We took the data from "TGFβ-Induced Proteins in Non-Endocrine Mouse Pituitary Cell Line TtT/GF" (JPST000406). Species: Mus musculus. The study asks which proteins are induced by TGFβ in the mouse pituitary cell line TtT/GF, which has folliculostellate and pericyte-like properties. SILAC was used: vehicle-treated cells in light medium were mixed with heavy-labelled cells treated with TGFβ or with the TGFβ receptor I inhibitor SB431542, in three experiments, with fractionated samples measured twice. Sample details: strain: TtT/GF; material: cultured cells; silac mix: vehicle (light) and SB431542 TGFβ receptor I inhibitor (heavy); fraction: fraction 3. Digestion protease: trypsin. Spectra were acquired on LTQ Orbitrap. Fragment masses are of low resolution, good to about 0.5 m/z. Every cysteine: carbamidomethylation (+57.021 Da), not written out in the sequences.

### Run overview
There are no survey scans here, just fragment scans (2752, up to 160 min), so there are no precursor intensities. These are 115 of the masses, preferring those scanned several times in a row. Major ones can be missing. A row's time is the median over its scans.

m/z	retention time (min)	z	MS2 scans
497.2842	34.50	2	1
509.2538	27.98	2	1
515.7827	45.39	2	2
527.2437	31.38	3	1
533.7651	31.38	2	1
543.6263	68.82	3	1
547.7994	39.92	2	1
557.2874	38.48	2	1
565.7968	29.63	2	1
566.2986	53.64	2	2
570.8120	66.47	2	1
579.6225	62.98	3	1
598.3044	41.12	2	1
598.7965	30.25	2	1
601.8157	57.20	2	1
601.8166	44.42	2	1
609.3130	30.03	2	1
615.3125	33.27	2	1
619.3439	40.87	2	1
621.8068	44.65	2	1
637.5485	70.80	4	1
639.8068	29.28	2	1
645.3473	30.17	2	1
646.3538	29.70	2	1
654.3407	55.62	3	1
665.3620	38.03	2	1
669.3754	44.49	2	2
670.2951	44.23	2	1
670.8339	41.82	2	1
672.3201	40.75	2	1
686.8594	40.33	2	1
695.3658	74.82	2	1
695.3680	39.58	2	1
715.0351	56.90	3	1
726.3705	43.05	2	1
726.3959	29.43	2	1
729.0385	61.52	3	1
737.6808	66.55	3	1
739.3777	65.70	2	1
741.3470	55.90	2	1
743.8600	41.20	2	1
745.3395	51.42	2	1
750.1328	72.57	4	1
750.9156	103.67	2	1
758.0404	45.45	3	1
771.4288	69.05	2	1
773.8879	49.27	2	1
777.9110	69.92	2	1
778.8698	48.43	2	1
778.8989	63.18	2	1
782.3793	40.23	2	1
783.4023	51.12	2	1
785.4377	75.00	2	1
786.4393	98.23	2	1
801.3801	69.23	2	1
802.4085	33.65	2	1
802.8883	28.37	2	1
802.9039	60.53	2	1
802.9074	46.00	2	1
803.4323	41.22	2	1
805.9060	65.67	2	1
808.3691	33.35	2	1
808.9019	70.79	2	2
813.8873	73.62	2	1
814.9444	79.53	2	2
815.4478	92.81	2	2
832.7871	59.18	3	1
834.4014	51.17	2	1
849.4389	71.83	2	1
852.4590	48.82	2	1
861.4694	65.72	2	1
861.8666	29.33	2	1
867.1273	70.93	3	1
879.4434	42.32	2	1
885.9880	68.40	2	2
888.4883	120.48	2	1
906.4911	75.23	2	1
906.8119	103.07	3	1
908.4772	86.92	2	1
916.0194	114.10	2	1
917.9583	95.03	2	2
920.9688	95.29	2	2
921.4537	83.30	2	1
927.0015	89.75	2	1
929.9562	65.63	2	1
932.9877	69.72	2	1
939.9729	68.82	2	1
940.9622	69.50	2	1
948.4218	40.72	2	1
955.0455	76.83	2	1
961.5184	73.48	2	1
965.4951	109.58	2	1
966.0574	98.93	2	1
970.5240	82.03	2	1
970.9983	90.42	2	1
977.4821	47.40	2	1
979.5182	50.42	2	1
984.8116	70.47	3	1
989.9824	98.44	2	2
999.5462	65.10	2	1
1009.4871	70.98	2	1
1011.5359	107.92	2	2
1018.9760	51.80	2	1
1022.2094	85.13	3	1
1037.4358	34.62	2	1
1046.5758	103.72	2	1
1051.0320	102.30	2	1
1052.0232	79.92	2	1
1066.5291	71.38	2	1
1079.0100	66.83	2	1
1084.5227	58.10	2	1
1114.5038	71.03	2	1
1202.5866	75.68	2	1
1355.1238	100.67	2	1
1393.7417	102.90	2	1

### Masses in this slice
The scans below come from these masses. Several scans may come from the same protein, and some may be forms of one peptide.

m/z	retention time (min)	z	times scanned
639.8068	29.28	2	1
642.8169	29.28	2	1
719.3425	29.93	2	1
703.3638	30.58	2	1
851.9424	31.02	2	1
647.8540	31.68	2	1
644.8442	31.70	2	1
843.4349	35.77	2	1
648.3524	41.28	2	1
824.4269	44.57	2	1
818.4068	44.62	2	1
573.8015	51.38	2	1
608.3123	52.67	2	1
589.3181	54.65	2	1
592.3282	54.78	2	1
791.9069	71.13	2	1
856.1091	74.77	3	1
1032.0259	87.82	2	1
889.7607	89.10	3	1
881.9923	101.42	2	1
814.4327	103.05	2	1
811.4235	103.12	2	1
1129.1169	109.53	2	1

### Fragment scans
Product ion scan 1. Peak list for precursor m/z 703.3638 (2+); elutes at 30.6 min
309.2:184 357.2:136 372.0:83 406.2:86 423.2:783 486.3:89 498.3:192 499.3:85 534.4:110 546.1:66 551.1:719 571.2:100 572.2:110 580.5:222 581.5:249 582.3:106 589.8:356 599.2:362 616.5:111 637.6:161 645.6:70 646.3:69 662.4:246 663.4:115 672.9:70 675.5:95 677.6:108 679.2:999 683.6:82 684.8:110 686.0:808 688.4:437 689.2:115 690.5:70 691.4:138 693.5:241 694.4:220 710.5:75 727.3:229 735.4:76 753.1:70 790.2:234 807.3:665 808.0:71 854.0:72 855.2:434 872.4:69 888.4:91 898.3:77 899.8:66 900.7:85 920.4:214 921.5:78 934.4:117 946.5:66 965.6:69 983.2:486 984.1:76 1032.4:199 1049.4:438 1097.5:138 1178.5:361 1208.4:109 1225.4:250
Top candidate: NIEELQQQNQR(+6) (prob. 99%)
From: Nucleoprotein TPR (Tpr, F6ZDS4)
Explained peaks:
| m/z | ion |
|---|---|
| 309.2 | y2 |
| 357.2 | b3 |
| 406.2 | y3-NH3 |
| 423.2 | y3 |
| 551.1 | y4 |
| 571.2 | a5 |
| 589.8 | y9++ |
| 599.2 | b5 |
| 646.3 | y10++ |
| 679.2 | y5 |
| 727.3 | b6 |
| 807.3 | y6 |
| 855.2 | b7 |
| 920.4 | y7 |
| 921.5 | y7 M+1 |
| 1032.4 | y8-NH3 |
| 1049.4 | y8 |
| 1097.5 | b9 |
| 1178.5 | y9 |
| 1208.4 | b10-NH3 |
| 1225.4 | b10 |

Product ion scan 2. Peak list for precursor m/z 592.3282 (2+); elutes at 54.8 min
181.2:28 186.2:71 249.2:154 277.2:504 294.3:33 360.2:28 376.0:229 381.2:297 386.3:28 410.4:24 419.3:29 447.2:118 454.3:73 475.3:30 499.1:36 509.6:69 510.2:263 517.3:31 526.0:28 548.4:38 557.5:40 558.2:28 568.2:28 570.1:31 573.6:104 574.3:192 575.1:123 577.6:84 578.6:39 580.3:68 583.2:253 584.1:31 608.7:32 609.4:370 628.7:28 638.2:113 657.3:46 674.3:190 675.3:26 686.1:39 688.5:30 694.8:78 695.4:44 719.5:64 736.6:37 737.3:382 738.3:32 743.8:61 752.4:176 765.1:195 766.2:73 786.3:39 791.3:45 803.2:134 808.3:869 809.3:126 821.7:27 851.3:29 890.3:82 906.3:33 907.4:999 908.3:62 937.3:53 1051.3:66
Top candidate: FEVAQVESLR(+6) (prob. 99%)
From: Nucleoprotein TPR (Tpr, F6ZDS4)
Explained peaks:
| m/z | ion |
|---|---|
| 181.2 | y1 |
| 277.2 | b2 |
| 376.0 | b3 |
| 381.2 | y3 |
| 447.2 | b4 |
| 454.3 | y8++ |
| 510.2 | y4 |
| 558.2 | b5-NH3 |
| 583.2 | precursor-H2O++ |
| 609.4 | y5 |
| 657.3 | b6-NH3 |
| 674.3 | b6 |
| 675.3 | b6 M+1 |
| 737.3 | y6 |
| 738.3 | y6 M+1 |
| 786.3 | b7-NH3 |
| 791.3 | y7-NH3 |
| 803.2 | b7 |
| 808.3 | y7 |
| 809.3 | y7 M+1 |
| 890.3 | b8 |
| 907.4 | y8 |
| 908.3 | y8 M+1 |

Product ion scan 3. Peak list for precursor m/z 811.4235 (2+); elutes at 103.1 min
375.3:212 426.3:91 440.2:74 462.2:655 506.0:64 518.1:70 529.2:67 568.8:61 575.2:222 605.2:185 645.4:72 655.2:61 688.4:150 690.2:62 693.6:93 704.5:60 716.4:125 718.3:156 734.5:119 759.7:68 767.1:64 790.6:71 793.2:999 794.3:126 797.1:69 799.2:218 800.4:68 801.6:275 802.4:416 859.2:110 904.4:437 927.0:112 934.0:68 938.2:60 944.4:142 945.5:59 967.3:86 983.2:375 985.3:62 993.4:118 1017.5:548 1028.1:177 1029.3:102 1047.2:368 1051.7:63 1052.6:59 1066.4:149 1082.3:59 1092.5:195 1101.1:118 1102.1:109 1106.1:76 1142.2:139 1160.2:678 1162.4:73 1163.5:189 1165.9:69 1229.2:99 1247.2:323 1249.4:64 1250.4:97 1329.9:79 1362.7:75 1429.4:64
Top candidate: CVDMVISELISTVR (prob. 99%)
From: Dynamin-1 (Dnm1, P39053)
Explained peaks:
| m/z | ion |
|---|---|
| 375.3 | y3 |
| 462.2 | y4 |
| 506.0 | b4 |
| 575.2 | y5 |
| 605.2 | b5 |
| 688.4 | y6 |
| 690.2 | a6 |
| 718.3 | b6 |
| 802.4 | precursor-H2O++ |
| 904.4 | y8 |
| 1017.5 | y9 |
| 1047.2 | b9 |
| 1362.7 | y12 |

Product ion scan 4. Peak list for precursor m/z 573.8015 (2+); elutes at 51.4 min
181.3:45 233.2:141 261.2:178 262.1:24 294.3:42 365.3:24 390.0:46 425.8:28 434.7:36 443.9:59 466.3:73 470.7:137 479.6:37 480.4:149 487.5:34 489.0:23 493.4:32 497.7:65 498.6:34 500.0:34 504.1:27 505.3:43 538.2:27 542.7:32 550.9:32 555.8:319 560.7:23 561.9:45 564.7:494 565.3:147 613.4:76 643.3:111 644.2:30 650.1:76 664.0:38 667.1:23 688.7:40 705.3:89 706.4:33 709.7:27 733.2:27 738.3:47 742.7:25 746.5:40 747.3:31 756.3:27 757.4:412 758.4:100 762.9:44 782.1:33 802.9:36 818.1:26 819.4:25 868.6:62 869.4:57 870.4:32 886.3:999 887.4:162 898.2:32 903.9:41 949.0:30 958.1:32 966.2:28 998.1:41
Top candidate: FLENYDAIR(+6) (prob. 99%)
From: Ubiquitin carboxyl-terminal hydrolase isozyme L3 (Uchl3, Q9JKB1)
Explained peaks:
| m/z | ion |
|---|---|
| 181.3 | y1 |
| 233.2 | a2 |
| 261.2 | b2 |
| 294.3 | y2 |
| 365.3 | y3 |
| 390.0 | b3 |
| 480.4 | y4 |
| 504.1 | b4 |
| 564.7 | precursor-H2O++ |
| 643.3 | y5 |
| 644.2 | y5 M+1 |
| 757.4 | y6 |
| 758.4 | y6 M+1 |
| 886.3 | y7 |
| 887.4 | y7 M+1 |

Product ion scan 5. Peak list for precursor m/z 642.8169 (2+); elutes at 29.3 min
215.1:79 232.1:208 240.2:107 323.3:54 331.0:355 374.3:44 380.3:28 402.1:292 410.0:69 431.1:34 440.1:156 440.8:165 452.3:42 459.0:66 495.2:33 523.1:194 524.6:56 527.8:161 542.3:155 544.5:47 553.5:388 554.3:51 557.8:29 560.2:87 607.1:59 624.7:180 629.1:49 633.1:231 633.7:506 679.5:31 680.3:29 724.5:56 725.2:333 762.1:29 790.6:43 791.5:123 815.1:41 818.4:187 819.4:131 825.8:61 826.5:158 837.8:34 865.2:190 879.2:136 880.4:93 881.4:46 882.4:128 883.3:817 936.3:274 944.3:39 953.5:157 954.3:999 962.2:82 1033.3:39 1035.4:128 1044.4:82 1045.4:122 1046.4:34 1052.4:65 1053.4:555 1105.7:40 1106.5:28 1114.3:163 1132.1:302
Top candidate: ACVAGTSDAEAVK(+6) (prob. 99%)
From: Kinectin (Ktn1, Q61595)
Explained peaks:
| m/z | ion |
|---|---|
| 232.1 | b2 |
| 323.3 | y3 |
| 331.0 | b3 |
| 402.1 | b4 |
| 431.1 | a5 |
| 452.3 | y4 |
| 459.0 | b5 |
| 523.1 | y5 |
| 560.2 | b6 |
| 607.1 | y12++ |
| 629.1 | b7-H2O |
| 633.7 | precursor-H2O++ |
| 725.2 | y7 |
| 762.1 | b8 |
| 815.1 | b9-H2O |
| 826.5 | y8 |
| 865.2 | y9-H2O |
| 883.3 | y9 |
| 936.3 | y10-H2O |
| 944.3 | b10-H2O |
| 954.3 | y10 |
| 962.2 | b10 |
| 1033.3 | b11 |
| 1035.4 | y11-H2O |
| 1053.4 | y11 |
| 1114.3 | b12-H2O |
| 1132.1 | b12 |

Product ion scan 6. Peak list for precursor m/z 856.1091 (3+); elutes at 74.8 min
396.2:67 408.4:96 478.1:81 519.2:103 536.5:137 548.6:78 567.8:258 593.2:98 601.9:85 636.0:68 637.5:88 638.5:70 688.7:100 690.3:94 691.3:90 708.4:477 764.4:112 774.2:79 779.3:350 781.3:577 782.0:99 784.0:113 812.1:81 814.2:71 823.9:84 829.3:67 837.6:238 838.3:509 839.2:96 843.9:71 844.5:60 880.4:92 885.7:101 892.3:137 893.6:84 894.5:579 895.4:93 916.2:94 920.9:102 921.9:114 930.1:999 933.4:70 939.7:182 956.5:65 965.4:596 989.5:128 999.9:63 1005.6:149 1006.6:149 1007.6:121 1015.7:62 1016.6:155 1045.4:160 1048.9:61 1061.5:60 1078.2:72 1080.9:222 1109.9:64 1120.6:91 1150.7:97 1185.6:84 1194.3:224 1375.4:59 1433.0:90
Top candidate: HEEGLDTSHQLQADILAATQNLR(+6) (prob. 99%)
From: Transmembrane protein 119 (Tmem119, Q8R138)
Explained peaks:
| m/z | ion |
|---|---|
| 396.2 | b3 |
| 408.4 | y3 |
| 519.2 | y4-NH3 |
| 536.5 | y4 |
| 567.8 | b10++ |
| 637.5 | y5 |
| 688.7 | b12++ |
| 690.3 | y6-H2O |
| 708.4 | y6 |
| 764.4 | b7-H2O |
| 779.3 | y7 |
| 781.3 | b14++ or y14++ |
| 838.3 | b15++ |
| 894.5 | b16++ |
| 920.9 | b17-H2O++ |
| 930.1 | b17++ |
| 956.5 | b18-H2O++ |
| 965.4 | b18++ |
| 1005.6 | y9 |
| 1120.6 | y10 |
| 1150.7 | y21++ |
| 1375.4 | b12 |
| 1433.0 | y13 |

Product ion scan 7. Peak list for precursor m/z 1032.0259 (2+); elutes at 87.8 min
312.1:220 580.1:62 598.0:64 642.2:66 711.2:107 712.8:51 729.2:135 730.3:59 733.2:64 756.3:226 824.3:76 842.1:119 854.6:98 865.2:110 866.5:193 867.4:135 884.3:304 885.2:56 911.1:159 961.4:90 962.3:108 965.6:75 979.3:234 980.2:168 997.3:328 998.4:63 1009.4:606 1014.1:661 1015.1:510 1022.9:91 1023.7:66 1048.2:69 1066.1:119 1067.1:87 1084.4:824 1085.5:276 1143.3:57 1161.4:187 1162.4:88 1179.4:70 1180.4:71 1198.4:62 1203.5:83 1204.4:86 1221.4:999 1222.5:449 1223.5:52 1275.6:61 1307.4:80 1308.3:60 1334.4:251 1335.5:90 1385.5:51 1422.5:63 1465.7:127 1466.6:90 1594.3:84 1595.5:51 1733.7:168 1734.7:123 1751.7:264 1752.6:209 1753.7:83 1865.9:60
Top candidate: EILLEMIHSIQNSQDMR(+6) (prob. 99%)
From: BAG family molecular chaperone regulator 2 (Bag2, Q91YN9)
Explained peaks:
| m/z | ion |
|---|---|
| 312.1 | y2 |
| 580.1 | b5-H2O |
| 598.0 | b5 |
| 642.2 | y5 |
| 711.2 | b6-H2O |
| 729.2 | b6 |
| 730.3 | b6 M+1 |
| 733.2 | y12++ |
| 756.3 | y6 |
| 824.3 | b7-H2O |
| 884.3 | y7 |
| 885.2 | y7 M+1 |
| 911.1 | y15++ |
| 961.4 | b8-H2O |
| 979.3 | b8 |
| 980.2 | b8 M+1 |
| 997.3 | y8 |
| 998.4 | y8 M+1 |
| 1022.9 | precursor-H2O++ |
| 1084.4 | y9 |
| 1085.5 | y9 M+1 |
| 1179.4 | b10 |
| 1204.4 | y10-NH3 |
| 1221.4 | y10 |
| 1222.5 | y10 M+1 |
| 1334.4 | y11 |
| 1335.5 | y11 M+1 |
| 1465.7 | y12 |
| 1466.6 | y12 M+1 |
| 1733.7 | b15-H2O |
| 1751.7 | b15 |
| 1752.6 | b15 M+1 |

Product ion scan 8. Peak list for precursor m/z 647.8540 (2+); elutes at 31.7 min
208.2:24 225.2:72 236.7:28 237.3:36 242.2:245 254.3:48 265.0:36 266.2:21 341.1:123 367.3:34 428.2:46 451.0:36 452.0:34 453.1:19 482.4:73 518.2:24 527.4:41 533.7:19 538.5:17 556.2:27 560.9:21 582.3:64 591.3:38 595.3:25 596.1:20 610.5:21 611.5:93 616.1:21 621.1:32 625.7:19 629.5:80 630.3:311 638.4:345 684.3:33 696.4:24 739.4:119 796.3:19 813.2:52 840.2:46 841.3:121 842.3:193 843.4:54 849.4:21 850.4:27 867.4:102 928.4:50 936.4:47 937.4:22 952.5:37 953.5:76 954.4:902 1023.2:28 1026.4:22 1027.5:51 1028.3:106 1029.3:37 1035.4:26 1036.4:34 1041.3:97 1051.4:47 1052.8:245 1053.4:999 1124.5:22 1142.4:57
Top candidate: LQVSQQEDITK(+6) (prob. 99%)
From: Inositol monophosphatase 1 (Impa1, O55023)
Explained peaks:
| m/z | ion |
|---|---|
| 225.2 | b2-NH3 |
| 242.2 | b2 |
| 254.3 | y2 |
| 341.1 | b3 |
| 367.3 | y3 |
| 428.2 | b4 |
| 482.4 | y4 |
| 527.4 | y9++ |
| 556.2 | b5 |
| 591.3 | y10++ |
| 611.5 | y5 |
| 638.4 | precursor-H2O++ |
| 684.3 | b6 |
| 739.4 | y6 |
| 796.3 | b7-NH3 |
| 813.2 | b7 |
| 849.4 | y7-H2O |
| 850.4 | y7-NH3 |
| 867.4 | y7 |
| 928.4 | b8 |
| 936.4 | y8-H2O |
| 954.4 | y8 |
| 1035.4 | y9-H2O |
| 1041.3 | b9 |
| 1053.4 | y9 |
| 1124.5 | b10-H2O |
| 1142.4 | b10 |

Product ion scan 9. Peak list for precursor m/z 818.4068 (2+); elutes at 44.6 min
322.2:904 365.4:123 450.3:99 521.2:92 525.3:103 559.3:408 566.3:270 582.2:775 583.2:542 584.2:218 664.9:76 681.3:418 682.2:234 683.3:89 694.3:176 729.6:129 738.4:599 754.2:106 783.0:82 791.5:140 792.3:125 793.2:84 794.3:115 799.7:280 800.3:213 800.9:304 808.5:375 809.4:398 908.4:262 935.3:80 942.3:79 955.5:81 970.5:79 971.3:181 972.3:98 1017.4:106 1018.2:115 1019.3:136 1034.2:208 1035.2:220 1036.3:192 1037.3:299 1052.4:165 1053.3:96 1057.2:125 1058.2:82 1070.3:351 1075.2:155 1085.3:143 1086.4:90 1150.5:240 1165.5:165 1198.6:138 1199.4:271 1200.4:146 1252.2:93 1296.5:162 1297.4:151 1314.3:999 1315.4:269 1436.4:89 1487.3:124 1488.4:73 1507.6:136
Top candidate: KAGTQIENIDEDFR (prob. 99%)
From: Alpha-actinin-4 (Actn4, P57780)
Explained peaks:
| m/z | ion |
|---|---|
| 322.2 | y2 |
| 566.3 | y4 |
| 582.2 | b6-NH3 |
| 681.3 | y5 |
| 682.2 | y5 M+1 |
| 794.3 | y6 |
| 809.4 | precursor-H2O++ |
| 908.4 | y7 |
| 955.5 | b9 |
| 1019.3 | y8-H2O |
| 1037.3 | y8 |
| 1052.4 | b10-H2O |
| 1053.3 | b10-H2O M+1 |
| 1070.3 | b10 |
| 1150.5 | y9 |
| 1199.4 | b11 |
| 1200.4 | b11 M+1 |
| 1296.5 | b12-H2O |
| 1297.4 | b12-H2O M+1 |
| 1314.3 | b12 |
| 1315.4 | b12 M+1 |
| 1436.4 | y12 |
| 1507.6 | y13 |

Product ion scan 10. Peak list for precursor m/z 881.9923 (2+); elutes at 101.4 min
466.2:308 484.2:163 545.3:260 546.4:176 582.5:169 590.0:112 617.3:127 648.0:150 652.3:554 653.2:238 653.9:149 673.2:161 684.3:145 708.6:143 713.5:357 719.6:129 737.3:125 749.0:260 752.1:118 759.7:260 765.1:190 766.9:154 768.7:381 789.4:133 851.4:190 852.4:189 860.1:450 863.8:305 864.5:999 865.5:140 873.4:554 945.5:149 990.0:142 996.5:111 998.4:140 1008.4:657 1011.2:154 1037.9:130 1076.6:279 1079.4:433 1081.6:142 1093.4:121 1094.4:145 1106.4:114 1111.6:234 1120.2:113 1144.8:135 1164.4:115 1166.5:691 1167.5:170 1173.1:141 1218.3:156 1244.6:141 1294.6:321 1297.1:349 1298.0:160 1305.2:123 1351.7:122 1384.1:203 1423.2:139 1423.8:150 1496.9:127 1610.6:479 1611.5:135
Top candidate: LLLEQSANEIWEAIK(+6) (prob. 99%)
From: Ubiquitin-like modifier-activating enzyme ATG7 (Atg7, Q9D906)
Explained peaks:
| m/z | ion |
|---|---|
| 466.2 | y4 |
| 648.0 | y11++ |
| 652.3 | y5 |
| 653.2 | y5 M+1 |
| 684.3 | b6 |
| 737.3 | b7-H2O |
| 768.7 | y13++ |
| 851.4 | b8-H2O |
| 873.4 | precursor-H2O++ |
| 998.4 | b9 |
| 1008.4 | y8 |
| 1079.4 | y9 |
| 1093.4 | b10-H2O |
| 1094.4 | b10-NH3 |
| 1111.6 | b10 |
| 1166.5 | y10 |
| 1167.5 | y10 M+1 |
| 1294.6 | y11 |
| 1610.6 | b14 |
| 1611.5 | b14 M+1 |

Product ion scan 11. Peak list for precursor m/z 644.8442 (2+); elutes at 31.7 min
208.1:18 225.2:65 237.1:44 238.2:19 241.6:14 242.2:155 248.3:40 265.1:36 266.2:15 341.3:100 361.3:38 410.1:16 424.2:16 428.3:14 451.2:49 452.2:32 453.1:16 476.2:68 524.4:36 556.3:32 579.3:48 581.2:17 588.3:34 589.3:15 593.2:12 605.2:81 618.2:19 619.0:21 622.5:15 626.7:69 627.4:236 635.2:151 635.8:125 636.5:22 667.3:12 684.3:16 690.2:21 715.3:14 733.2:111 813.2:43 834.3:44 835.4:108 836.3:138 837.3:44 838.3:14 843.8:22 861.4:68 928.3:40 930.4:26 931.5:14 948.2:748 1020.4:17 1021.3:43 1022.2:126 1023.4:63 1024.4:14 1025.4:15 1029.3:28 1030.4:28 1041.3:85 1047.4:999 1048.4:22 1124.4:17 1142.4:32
Relative to scan 8, the neutral mass is about 6.02 Da lighter. The peaks in common include that scan's b2, b3, b5, b7, b8, b9 and b10. Shifted by that mass: that scan's y2 to 248.3, y3 to 361.3, y4 to 476.2, y5 to 605.2, y6 to 733.2.
Top candidate: LQVSQQEDITK (prob. 99%)
From: Inositol monophosphatase 1 (Impa1, O55023)
Explained peaks:
| m/z | ion |
|---|---|
| 225.2 | b2-NH3 |
| 242.2 | b2 |
| 248.3 | y2 |
| 341.3 | b3 |
| 361.3 | y3 |
| 476.2 | y4 |
| 524.4 | y9++ |
| 556.3 | b5 |
| 605.2 | y5 |
| 635.8 | precursor-H2O++ |
| 733.2 | y6 |
| 813.2 | b7 |
| 861.4 | y7 |
| 928.3 | b8 |
| 930.4 | y8-H2O |
| 931.5 | y8-H2O M+1 |
| 948.2 | y8 |
| 1029.3 | y9-H2O |
| 1030.4 | y9-NH3 |
| 1041.3 | b9 |
| 1047.4 | y9 |
| 1048.4 | y9 M+1 |
| 1142.4 | b10 |

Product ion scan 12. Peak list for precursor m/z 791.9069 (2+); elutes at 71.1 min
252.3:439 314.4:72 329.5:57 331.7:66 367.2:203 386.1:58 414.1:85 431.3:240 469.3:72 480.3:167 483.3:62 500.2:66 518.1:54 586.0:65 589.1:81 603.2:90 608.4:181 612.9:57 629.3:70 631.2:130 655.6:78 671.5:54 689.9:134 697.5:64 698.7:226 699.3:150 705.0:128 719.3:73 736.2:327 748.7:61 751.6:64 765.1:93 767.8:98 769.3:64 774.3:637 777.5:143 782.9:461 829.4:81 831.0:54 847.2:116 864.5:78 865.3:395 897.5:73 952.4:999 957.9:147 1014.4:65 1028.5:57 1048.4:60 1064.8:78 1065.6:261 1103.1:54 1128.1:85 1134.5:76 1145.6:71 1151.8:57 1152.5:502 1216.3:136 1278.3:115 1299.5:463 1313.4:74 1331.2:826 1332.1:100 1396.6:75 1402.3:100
Top candidate: WPFSLSEQQLDAR(+6) (prob. 99%)
From: Sorting nexin-27 (Snx27, Q3UHD6)
Explained peaks:
| m/z | ion |
|---|---|
| 252.3 | y2 |
| 367.2 | y3 |
| 431.3 | b3 |
| 480.3 | y4 |
| 500.2 | b4-H2O |
| 518.1 | b4 |
| 603.2 | a5 |
| 608.4 | y5 |
| 631.2 | b5 |
| 689.9 | y12-H2O++ |
| 698.7 | y12++ |
| 719.3 | y6-NH3 |
| 736.2 | y6 |
| 782.9 | precursor-H2O++ |
| 829.4 | b7-H2O |
| 847.2 | b7 |
| 865.3 | y7 |
| 952.4 | y8 |
| 1048.4 | y9-NH3 |
| 1065.6 | y9 |
| 1134.5 | y10-H2O |
| 1152.5 | y10 |
| 1216.3 | b10 |
| 1299.5 | y11 |
| 1313.4 | b11-H2O |
| 1396.6 | y12 |

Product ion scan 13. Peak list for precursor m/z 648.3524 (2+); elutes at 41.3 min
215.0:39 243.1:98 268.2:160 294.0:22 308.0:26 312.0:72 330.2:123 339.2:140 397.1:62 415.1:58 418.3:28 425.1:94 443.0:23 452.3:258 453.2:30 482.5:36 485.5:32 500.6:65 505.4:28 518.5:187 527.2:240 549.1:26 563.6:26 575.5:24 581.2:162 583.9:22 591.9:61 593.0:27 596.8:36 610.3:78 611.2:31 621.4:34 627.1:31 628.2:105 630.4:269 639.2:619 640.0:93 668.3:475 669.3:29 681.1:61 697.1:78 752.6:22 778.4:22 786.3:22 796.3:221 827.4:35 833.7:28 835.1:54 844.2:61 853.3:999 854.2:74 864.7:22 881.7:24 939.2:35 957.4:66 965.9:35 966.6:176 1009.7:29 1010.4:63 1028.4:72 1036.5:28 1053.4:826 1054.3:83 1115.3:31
Top candidate: LESLGQSELASR(+6) (prob. 99%)
From: Maspardin (Spg21, Q9CQC8)
Explained peaks:
| m/z | ion |
|---|---|
| 215.0 | a2 |
| 243.1 | b2 |
| 268.2 | y2 |
| 312.0 | b3-H2O |
| 330.2 | b3 |
| 339.2 | y3 |
| 415.1 | a4 |
| 425.1 | b4-H2O |
| 443.0 | b4 |
| 452.3 | y4 |
| 453.2 | y4 M+1 |
| 518.5 | y10-H2O++ |
| 527.2 | y10++ |
| 581.2 | y5 |
| 610.3 | b6-H2O |
| 628.2 | b6 |
| 639.2 | precursor-H2O++ |
| 668.3 | y6 |
| 669.3 | y6 M+1 |
| 778.4 | y7-H2O |
| 796.3 | y7 |
| 827.4 | b8-NH3 |
| 844.2 | b8 |
| 853.3 | y8 |
| 854.2 | y8 M+1 |
| 957.4 | b9 |
| 966.6 | y9 |
| 1010.4 | b10-H2O |
| 1028.4 | b10 |
| 1036.5 | y10-NH3 |
| 1053.4 | y10 |
| 1054.3 | y10 M+1 |

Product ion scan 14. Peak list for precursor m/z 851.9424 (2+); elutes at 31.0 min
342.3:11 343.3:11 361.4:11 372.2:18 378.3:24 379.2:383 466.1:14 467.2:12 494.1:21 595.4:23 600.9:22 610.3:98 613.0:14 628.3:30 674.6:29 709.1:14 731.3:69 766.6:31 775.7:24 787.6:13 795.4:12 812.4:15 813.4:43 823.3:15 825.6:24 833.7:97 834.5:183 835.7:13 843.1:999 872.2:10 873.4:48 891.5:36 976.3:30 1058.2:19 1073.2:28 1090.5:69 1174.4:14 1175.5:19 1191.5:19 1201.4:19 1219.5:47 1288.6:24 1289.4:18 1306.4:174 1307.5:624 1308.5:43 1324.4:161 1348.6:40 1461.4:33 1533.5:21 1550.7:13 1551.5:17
Top candidate: QILEENYGQK(+6)DPEK(+6) (prob. 99%)
From: Farnesyl pyrophosphate synthase (Fdps, Q920E5)
Explained peaks:
| m/z | ion |
|---|---|
| 379.2 | y3 |
| 494.1 | y4 |
| 595.4 | b5-H2O |
| 610.3 | y5-H2O or y10++ |
| 628.3 | y5 |
| 674.6 | y11++ |
| 731.3 | y12++ |
| 795.4 | y7-H2O |
| 813.4 | y7 |
| 843.1 | precursor-H2O++ |
| 873.4 | b7-NH3 |
| 976.3 | y8 |
| 1090.5 | y9 |
| 1191.5 | b10-H2O |
| 1219.5 | y10 |
| 1306.4 | b11-H2O |
| 1307.5 | b11-NH3 |
| 1308.5 | b11-NH3 M+1 |
| 1324.4 | b11 |
| 1348.6 | y11 |
| 1533.5 | b13-NH3 |
| 1550.7 | b13 |

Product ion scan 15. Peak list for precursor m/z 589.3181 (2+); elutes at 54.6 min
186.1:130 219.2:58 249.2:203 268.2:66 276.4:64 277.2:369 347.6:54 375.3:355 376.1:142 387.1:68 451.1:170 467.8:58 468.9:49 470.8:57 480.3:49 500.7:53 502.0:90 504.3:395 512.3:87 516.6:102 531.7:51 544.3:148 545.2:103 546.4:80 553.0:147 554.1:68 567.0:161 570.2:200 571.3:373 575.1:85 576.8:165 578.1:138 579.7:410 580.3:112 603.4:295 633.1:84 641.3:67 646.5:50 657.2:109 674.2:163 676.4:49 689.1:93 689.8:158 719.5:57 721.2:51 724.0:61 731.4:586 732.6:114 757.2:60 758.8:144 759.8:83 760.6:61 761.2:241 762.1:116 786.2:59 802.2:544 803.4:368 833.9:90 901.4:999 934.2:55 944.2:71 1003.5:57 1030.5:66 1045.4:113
Compared with scan 2, this peptide measures about 6.02 Da lighter. Shared peaks include scan 2's b2 and b6. Shifted by that mass: scan 2's y3 to 375.3, y4 to 504.3, y5 to 603.4, y6 to 731.4, y7 to 802.2.
Top candidate: FEVAQVESLR (prob. 99%)
From: Nucleoprotein TPR (Tpr, F6ZDS4)
Explained peaks:
| m/z | ion |
|---|---|
| 249.2 | a2 |
| 277.2 | b2 |
| 375.3 | y3 |
| 504.3 | y4 |
| 575.1 | b5 |
| 580.3 | precursor-H2O++ |
| 603.4 | y5 |
| 674.2 | b6 |
| 731.4 | y6 |
| 732.6 | y6 M+1 |
| 786.2 | b7-NH3 |
| 802.2 | y7 |
| 901.4 | y8 |
| 1003.5 | b9 |
| 1030.5 | y9 |

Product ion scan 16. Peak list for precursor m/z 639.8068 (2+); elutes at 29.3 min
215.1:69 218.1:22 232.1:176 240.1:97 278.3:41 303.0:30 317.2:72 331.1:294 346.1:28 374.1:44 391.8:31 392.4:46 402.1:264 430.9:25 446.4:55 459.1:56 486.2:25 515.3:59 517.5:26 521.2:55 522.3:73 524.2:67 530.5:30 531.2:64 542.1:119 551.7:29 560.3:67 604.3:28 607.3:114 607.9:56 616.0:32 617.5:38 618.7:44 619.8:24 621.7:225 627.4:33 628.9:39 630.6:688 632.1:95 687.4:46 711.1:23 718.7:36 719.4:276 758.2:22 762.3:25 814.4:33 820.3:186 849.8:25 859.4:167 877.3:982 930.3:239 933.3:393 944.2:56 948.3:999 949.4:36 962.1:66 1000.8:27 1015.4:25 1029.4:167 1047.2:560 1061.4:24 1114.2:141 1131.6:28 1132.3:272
Compared with scan 5, the neutral mass is about 6.02 Da lighter. Shared peaks include that scan's b2, b3, b4, b5, b6, b8 and b12. Moved by the same mass: that scan's y3 to 317.2, y4 to 446.4, y7 to 719.4, y8 to 820.3, y9 to 877.3.
Top candidate: ACVAGTSDAEAVK (prob. 99%)
From: Kinectin (Ktn1, Q61595)
Explained peaks:
| m/z | ion |
|---|---|
| 232.1 | b2 |
| 303.0 | a3 |
| 317.2 | y3 |
| 331.1 | b3 |
| 374.1 | a4 |
| 402.1 | b4 |
| 446.4 | y4 |
| 459.1 | b5 |
| 524.2 | y11++ |
| 542.1 | b6-H2O |
| 560.3 | b6 |
| 604.3 | y12++ |
| 630.6 | precursor-H2O++ |
| 632.1 | y6 |
| 719.4 | y7 |
| 762.3 | b8 |
| 820.3 | y8 |
| 859.4 | y9-H2O |
| 877.3 | y9 |
| 930.3 | y10-H2O |
| 944.2 | b10-H2O |
| 948.3 | y10 |
| 949.4 | y10 M+1 |
| 1015.4 | b11-H2O |
| 1029.4 | y11-H2O |
| 1047.2 | y11 |
| 1114.2 | b12-H2O |
| 1132.3 | b12 |

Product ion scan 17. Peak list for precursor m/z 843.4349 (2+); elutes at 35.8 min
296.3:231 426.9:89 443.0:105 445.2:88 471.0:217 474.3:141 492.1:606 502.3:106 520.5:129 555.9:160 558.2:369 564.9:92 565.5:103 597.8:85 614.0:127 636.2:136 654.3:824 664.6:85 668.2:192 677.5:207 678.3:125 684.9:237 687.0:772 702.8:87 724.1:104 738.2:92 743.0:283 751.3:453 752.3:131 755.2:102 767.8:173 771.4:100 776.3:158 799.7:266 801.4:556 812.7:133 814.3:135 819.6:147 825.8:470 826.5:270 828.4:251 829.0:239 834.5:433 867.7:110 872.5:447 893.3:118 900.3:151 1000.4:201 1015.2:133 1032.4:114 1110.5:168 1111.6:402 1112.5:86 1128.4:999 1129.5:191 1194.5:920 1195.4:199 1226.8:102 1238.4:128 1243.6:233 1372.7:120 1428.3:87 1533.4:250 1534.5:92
Top candidate: SPEEDQQAFR(+6)PLEK(+6) (prob. 99%)
From: Nestin (Nes, Q6P5H2)
Explained peaks:
| m/z | ion |
|---|---|
| 443.0 | b4 |
| 474.3 | y4-H2O |
| 492.1 | y4 |
| 558.2 | b5 |
| 564.9 | y9++ |
| 597.8 | b10++ |
| 636.2 | y5-H2O |
| 654.3 | y5 |
| 668.2 | b6-H2O |
| 687.0 | y11++ |
| 751.3 | y12++ |
| 799.7 | y13++ |
| 801.4 | y6 |
| 814.3 | b7 |
| 834.5 | precursor-H2O++ |
| 872.5 | y7 |
| 1000.4 | y8 |
| 1015.2 | b9-NH3 |
| 1032.4 | b9 |
| 1110.5 | y9-H2O |
| 1128.4 | y9 |
| 1129.5 | y9 M+1 |
| 1194.5 | b10 |
| 1195.4 | b10 M+1 |
| 1243.6 | y10 |
| 1372.7 | y11 |

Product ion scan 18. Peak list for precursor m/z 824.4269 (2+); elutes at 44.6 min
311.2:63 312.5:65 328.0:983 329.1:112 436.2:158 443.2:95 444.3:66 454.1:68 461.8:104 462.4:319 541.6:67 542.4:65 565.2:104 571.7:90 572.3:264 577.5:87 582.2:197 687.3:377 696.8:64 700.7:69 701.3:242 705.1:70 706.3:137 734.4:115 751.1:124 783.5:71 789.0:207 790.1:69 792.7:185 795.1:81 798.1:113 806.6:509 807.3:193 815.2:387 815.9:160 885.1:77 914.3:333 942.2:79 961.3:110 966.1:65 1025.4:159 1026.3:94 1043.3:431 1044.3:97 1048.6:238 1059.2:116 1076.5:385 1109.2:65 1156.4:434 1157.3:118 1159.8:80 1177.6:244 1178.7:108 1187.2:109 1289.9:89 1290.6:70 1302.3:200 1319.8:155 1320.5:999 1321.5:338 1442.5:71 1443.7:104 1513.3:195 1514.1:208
Top candidate: K(+6)AGTQIENIDEDFR(+6) (prob. 99%)
From: Alpha-actinin-4 (Actn4, P57780)
Explained peaks:
| m/z | ion |
|---|---|
| 311.2 | y2-NH3 |
| 328.0 | y2 |
| 443.2 | y3 |
| 572.3 | y4 |
| 687.3 | y5 |
| 706.3 | a7 |
| 734.4 | b7 or b13++ |
| 815.2 | precursor-H2O++ |
| 914.3 | y7 |
| 961.3 | b9 |
| 1025.4 | y8-H2O |
| 1026.3 | y8-H2O M+1 |
| 1043.3 | y8 |
| 1044.3 | y8 M+1 |
| 1076.5 | b10 |
| 1156.4 | y9 |
| 1157.3 | y9 M+1 |
| 1320.5 | b12 |
| 1321.5 | b12 M+1 |
| 1442.5 | y12 |

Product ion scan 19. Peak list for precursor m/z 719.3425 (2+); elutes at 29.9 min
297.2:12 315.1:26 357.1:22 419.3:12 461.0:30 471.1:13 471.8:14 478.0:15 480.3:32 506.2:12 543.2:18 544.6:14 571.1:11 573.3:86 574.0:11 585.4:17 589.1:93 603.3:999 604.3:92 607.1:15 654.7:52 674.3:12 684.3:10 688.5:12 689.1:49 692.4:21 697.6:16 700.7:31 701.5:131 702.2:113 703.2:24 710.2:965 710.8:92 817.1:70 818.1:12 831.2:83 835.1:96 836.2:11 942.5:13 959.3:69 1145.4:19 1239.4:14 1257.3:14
Top candidate: EYGEQIDPSTHR(+6) (prob. 99%)
From: Protein canopy homolog 2 (Cnpy2, Q9QXT0)
Explained peaks:
| m/z | ion |
|---|---|
| 461.0 | b4-H2O |
| 480.3 | y8++ |
| 573.3 | y10++ |
| 589.1 | b5-H2O |
| 603.3 | y5 |
| 604.3 | y5 M+1 |
| 654.7 | y11++ |
| 702.2 | b6-H2O |
| 710.2 | precursor-H2O++ |
| 817.1 | b7-H2O |
| 831.2 | y7 |
| 835.1 | b7 |
| 836.2 | b7 M+1 |
| 959.3 | y8 |
| 1239.4 | b11-H2O |

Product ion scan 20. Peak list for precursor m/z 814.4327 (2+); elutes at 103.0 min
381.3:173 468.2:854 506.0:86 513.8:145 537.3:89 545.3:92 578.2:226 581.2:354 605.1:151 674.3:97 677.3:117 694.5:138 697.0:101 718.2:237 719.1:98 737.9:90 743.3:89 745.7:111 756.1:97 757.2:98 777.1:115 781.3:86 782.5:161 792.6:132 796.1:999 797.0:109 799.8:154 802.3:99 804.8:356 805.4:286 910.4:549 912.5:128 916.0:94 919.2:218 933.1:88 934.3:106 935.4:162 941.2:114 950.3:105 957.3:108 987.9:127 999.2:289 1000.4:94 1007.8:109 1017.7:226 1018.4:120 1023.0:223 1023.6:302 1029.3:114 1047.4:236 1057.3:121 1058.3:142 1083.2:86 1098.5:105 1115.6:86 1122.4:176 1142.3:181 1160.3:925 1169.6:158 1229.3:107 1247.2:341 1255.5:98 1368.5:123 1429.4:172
Relative to scan 3, the neutral mass is about 6.02 Da heavier. The peaks in common include scan 3's b4, b5, b6 and b9. Moved by the same mass: that scan's y3 to 381.3, y4 to 468.2, y5 to 581.2, y6 to 694.5, y8 to 910.4.
Top candidate: CVDMVISELISTVR(+6) (prob. 99%)
From: Dynamin-1 (Dnm1, P39053)
Explained peaks:
| m/z | ion |
|---|---|
| 381.3 | y3 |
| 468.2 | y4 |
| 506.0 | b4 |
| 581.2 | y5 |
| 605.1 | b5 |
| 677.3 | y6-NH3 |
| 694.5 | y6 |
| 718.2 | b6 |
| 719.1 | b6 M+1 |
| 910.4 | y8 |
| 934.3 | b8 |
| 1023.6 | y9 |
| 1029.3 | b9-H2O |
| 1047.4 | b9 |
| 1122.4 | y10 |
| 1160.3 | b10 |
| 1247.2 | b11 |
| 1368.5 | y12 |

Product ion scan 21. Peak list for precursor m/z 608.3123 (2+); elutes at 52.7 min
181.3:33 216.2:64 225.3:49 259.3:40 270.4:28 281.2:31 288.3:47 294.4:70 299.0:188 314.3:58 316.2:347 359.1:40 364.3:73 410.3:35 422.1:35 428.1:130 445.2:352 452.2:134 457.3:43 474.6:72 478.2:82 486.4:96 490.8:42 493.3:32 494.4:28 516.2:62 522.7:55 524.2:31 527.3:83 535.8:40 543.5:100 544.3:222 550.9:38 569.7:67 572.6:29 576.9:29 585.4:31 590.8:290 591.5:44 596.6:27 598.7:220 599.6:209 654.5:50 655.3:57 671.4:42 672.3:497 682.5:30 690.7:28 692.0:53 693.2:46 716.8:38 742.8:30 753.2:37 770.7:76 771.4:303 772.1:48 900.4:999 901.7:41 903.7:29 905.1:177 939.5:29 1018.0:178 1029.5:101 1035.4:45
Top candidate: WEEVQSYIR(+6) (prob. 99%)
From: Kinectin (Ktn1, Q61595)
Explained peaks:
| m/z | ion |
|---|---|
| 181.3 | y1 |
| 294.4 | y2 |
| 316.2 | b2 |
| 428.1 | b3-NH3 |
| 445.2 | b3 |
| 457.3 | y3 |
| 527.3 | y4-NH3 |
| 544.3 | y4 or b4 |
| 672.3 | y5 |
| 771.4 | y6 |
| 900.4 | y7 |
| 1029.5 | y8 |
| 1035.4 | b8 |

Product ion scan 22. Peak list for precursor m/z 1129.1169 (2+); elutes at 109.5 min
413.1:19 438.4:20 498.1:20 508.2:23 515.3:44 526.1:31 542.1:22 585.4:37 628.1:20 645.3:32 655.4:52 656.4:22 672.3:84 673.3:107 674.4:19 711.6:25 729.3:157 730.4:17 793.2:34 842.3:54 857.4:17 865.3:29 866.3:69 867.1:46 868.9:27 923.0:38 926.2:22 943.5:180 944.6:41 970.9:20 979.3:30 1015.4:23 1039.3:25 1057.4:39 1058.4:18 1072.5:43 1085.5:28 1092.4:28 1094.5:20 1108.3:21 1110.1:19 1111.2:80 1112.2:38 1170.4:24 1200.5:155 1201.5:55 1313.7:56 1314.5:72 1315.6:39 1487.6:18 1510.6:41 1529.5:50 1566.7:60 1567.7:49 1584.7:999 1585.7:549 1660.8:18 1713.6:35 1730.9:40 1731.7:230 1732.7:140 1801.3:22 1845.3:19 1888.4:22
Top candidate: LGELLFPSSLAGETLGSFSGLR(+6) (prob. 99%)
From: Nuclear pore complex protein Nup214 (Nup214, Q80U93)
Explained peaks:
| m/z | ion |
|---|---|
| 413.1 | b4 |
| 438.4 | y4 |
| 498.1 | a5 |
| 508.2 | b5-H2O |
| 526.1 | b5 |
| 585.4 | y5 |
| 645.3 | a6 |
| 672.3 | y6 |
| 673.3 | b6 |
| 674.4 | b6 M+1 |
| 729.3 | y7 |
| 730.4 | y7 M+1 |
| 842.3 | y8 |
| 857.4 | b8 |
| 866.3 | y17++ |
| 923.0 | y18++ |
| 943.5 | y9 |
| 1057.4 | b10 |
| 1058.4 | b10 M+1 |
| 1072.5 | y10 |
| 1200.5 | y12 |
| 1201.5 | y12 M+1 |
| 1313.7 | y13 |
| 1314.5 | b13 |
| 1315.6 | b13 M+1 |
| 1510.6 | b15-H2O |
| 1566.7 | y16-H2O |
| 1584.7 | y16 |
| 1731.7 | y17 |
| 1732.7 | y17 M+1 |

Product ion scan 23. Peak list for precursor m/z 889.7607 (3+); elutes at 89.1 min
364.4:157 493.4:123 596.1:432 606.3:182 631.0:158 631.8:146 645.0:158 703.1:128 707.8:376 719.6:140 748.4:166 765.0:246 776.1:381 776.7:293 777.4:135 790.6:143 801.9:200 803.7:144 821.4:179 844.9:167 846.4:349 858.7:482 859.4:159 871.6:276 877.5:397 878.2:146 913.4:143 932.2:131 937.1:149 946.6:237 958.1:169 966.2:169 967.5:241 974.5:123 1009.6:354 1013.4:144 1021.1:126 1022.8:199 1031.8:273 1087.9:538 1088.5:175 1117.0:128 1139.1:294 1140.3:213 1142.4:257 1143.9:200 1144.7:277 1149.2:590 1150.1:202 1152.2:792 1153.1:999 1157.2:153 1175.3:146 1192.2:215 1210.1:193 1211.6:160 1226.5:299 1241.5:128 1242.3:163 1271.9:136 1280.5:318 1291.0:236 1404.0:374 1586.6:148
Top candidate: SPWSMDENLMHISYEAGILENPK(+6) (prob. 99%)
From: Argininosuccinate synthase (Ass1, P16460)
Explained peaks:
| m/z | ion |
|---|---|
| 364.4 | y3 |
| 606.3 | y5 |
| 719.6 | y6 |
| 765.0 | b13++ |
| 776.1 | y7 |
| 846.4 | b14++ |
| 946.6 | b16++ |
| 1087.9 | b19++ |
| 1149.2 | y20++ |
| 1152.2 | b20++ |
| 1226.5 | y11 |
| 1242.3 | y21++ |
| 1291.0 | y22++ |

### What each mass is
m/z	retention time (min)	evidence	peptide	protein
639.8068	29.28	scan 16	ACVAGTSDAEAVK	Ktn1
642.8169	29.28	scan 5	ACVAGTSDAEAVK(+6)	Ktn1
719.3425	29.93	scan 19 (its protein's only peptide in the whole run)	EYGEQIDPSTHR(+6)	Cnpy2 (rests on one peptide)
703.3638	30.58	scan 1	NIEELQQQNQR(+6)	Tpr
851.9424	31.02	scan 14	QILEENYGQK(+6)DPEK(+6)	Fdps
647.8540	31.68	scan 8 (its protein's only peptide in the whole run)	LQVSQQEDITK(+6)	Impa1 (rests on one peptide)
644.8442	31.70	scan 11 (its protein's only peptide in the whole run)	LQVSQQEDITK	Impa1 (rests on one peptide)
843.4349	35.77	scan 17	SPEEDQQAFR(+6)PLEK(+6)	Nes
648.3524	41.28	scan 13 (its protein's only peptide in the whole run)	LESLGQSELASR(+6)	Spg21 (rests on one peptide)
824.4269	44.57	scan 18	K(+6)AGTQIENIDEDFR(+6)	Actn4
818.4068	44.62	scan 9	KAGTQIENIDEDFR	Actn4
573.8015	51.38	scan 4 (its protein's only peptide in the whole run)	FLENYDAIR(+6)	Uchl3 (rests on one peptide)
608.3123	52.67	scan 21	WEEVQSYIR(+6)	Ktn1
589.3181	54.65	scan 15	FEVAQVESLR	Tpr
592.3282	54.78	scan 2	FEVAQVESLR(+6)	Tpr
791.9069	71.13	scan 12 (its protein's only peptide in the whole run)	WPFSLSEQQLDAR(+6)	Snx27 (rests on one peptide)
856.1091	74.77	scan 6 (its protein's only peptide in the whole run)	HEEGLDTSHQLQADILAATQNLR(+6)	Tmem119 (rests on one peptide)
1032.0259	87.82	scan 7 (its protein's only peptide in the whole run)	EILLEMIHSIQNSQDMR(+6)	Bag2 (rests on one peptide)
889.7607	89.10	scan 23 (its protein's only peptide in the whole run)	SPWSMDENLMHISYEAGILENPK(+6)	Ass1 (rests on one peptide)
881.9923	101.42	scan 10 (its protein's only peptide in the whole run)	LLLEQSANEIWEAIK(+6)	Atg7 (rests on one peptide)
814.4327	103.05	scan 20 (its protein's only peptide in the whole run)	CVDMVISELISTVR(+6)	Dnm1 (rests on one peptide)
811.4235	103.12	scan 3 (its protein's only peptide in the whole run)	CVDMVISELISTVR	Dnm1 (rests on one peptide)
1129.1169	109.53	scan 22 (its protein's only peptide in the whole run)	LGELLFPSSLAGETLGSFSGLR(+6)	Nup214 (rests on one peptide)

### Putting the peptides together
- Scans 1, 2 and 15: 2 peptides of Nucleoprotein TPR (Tpr, F6ZDS4). These scans cover residues 616-626 and 1288-1297 of its 2431 residues.
- Scans 5, 16 and 21: 2 peptides of Kinectin (Ktn1, Q61595). These scans cover residues 500-508 and 1080-1092 of its 1327 residues.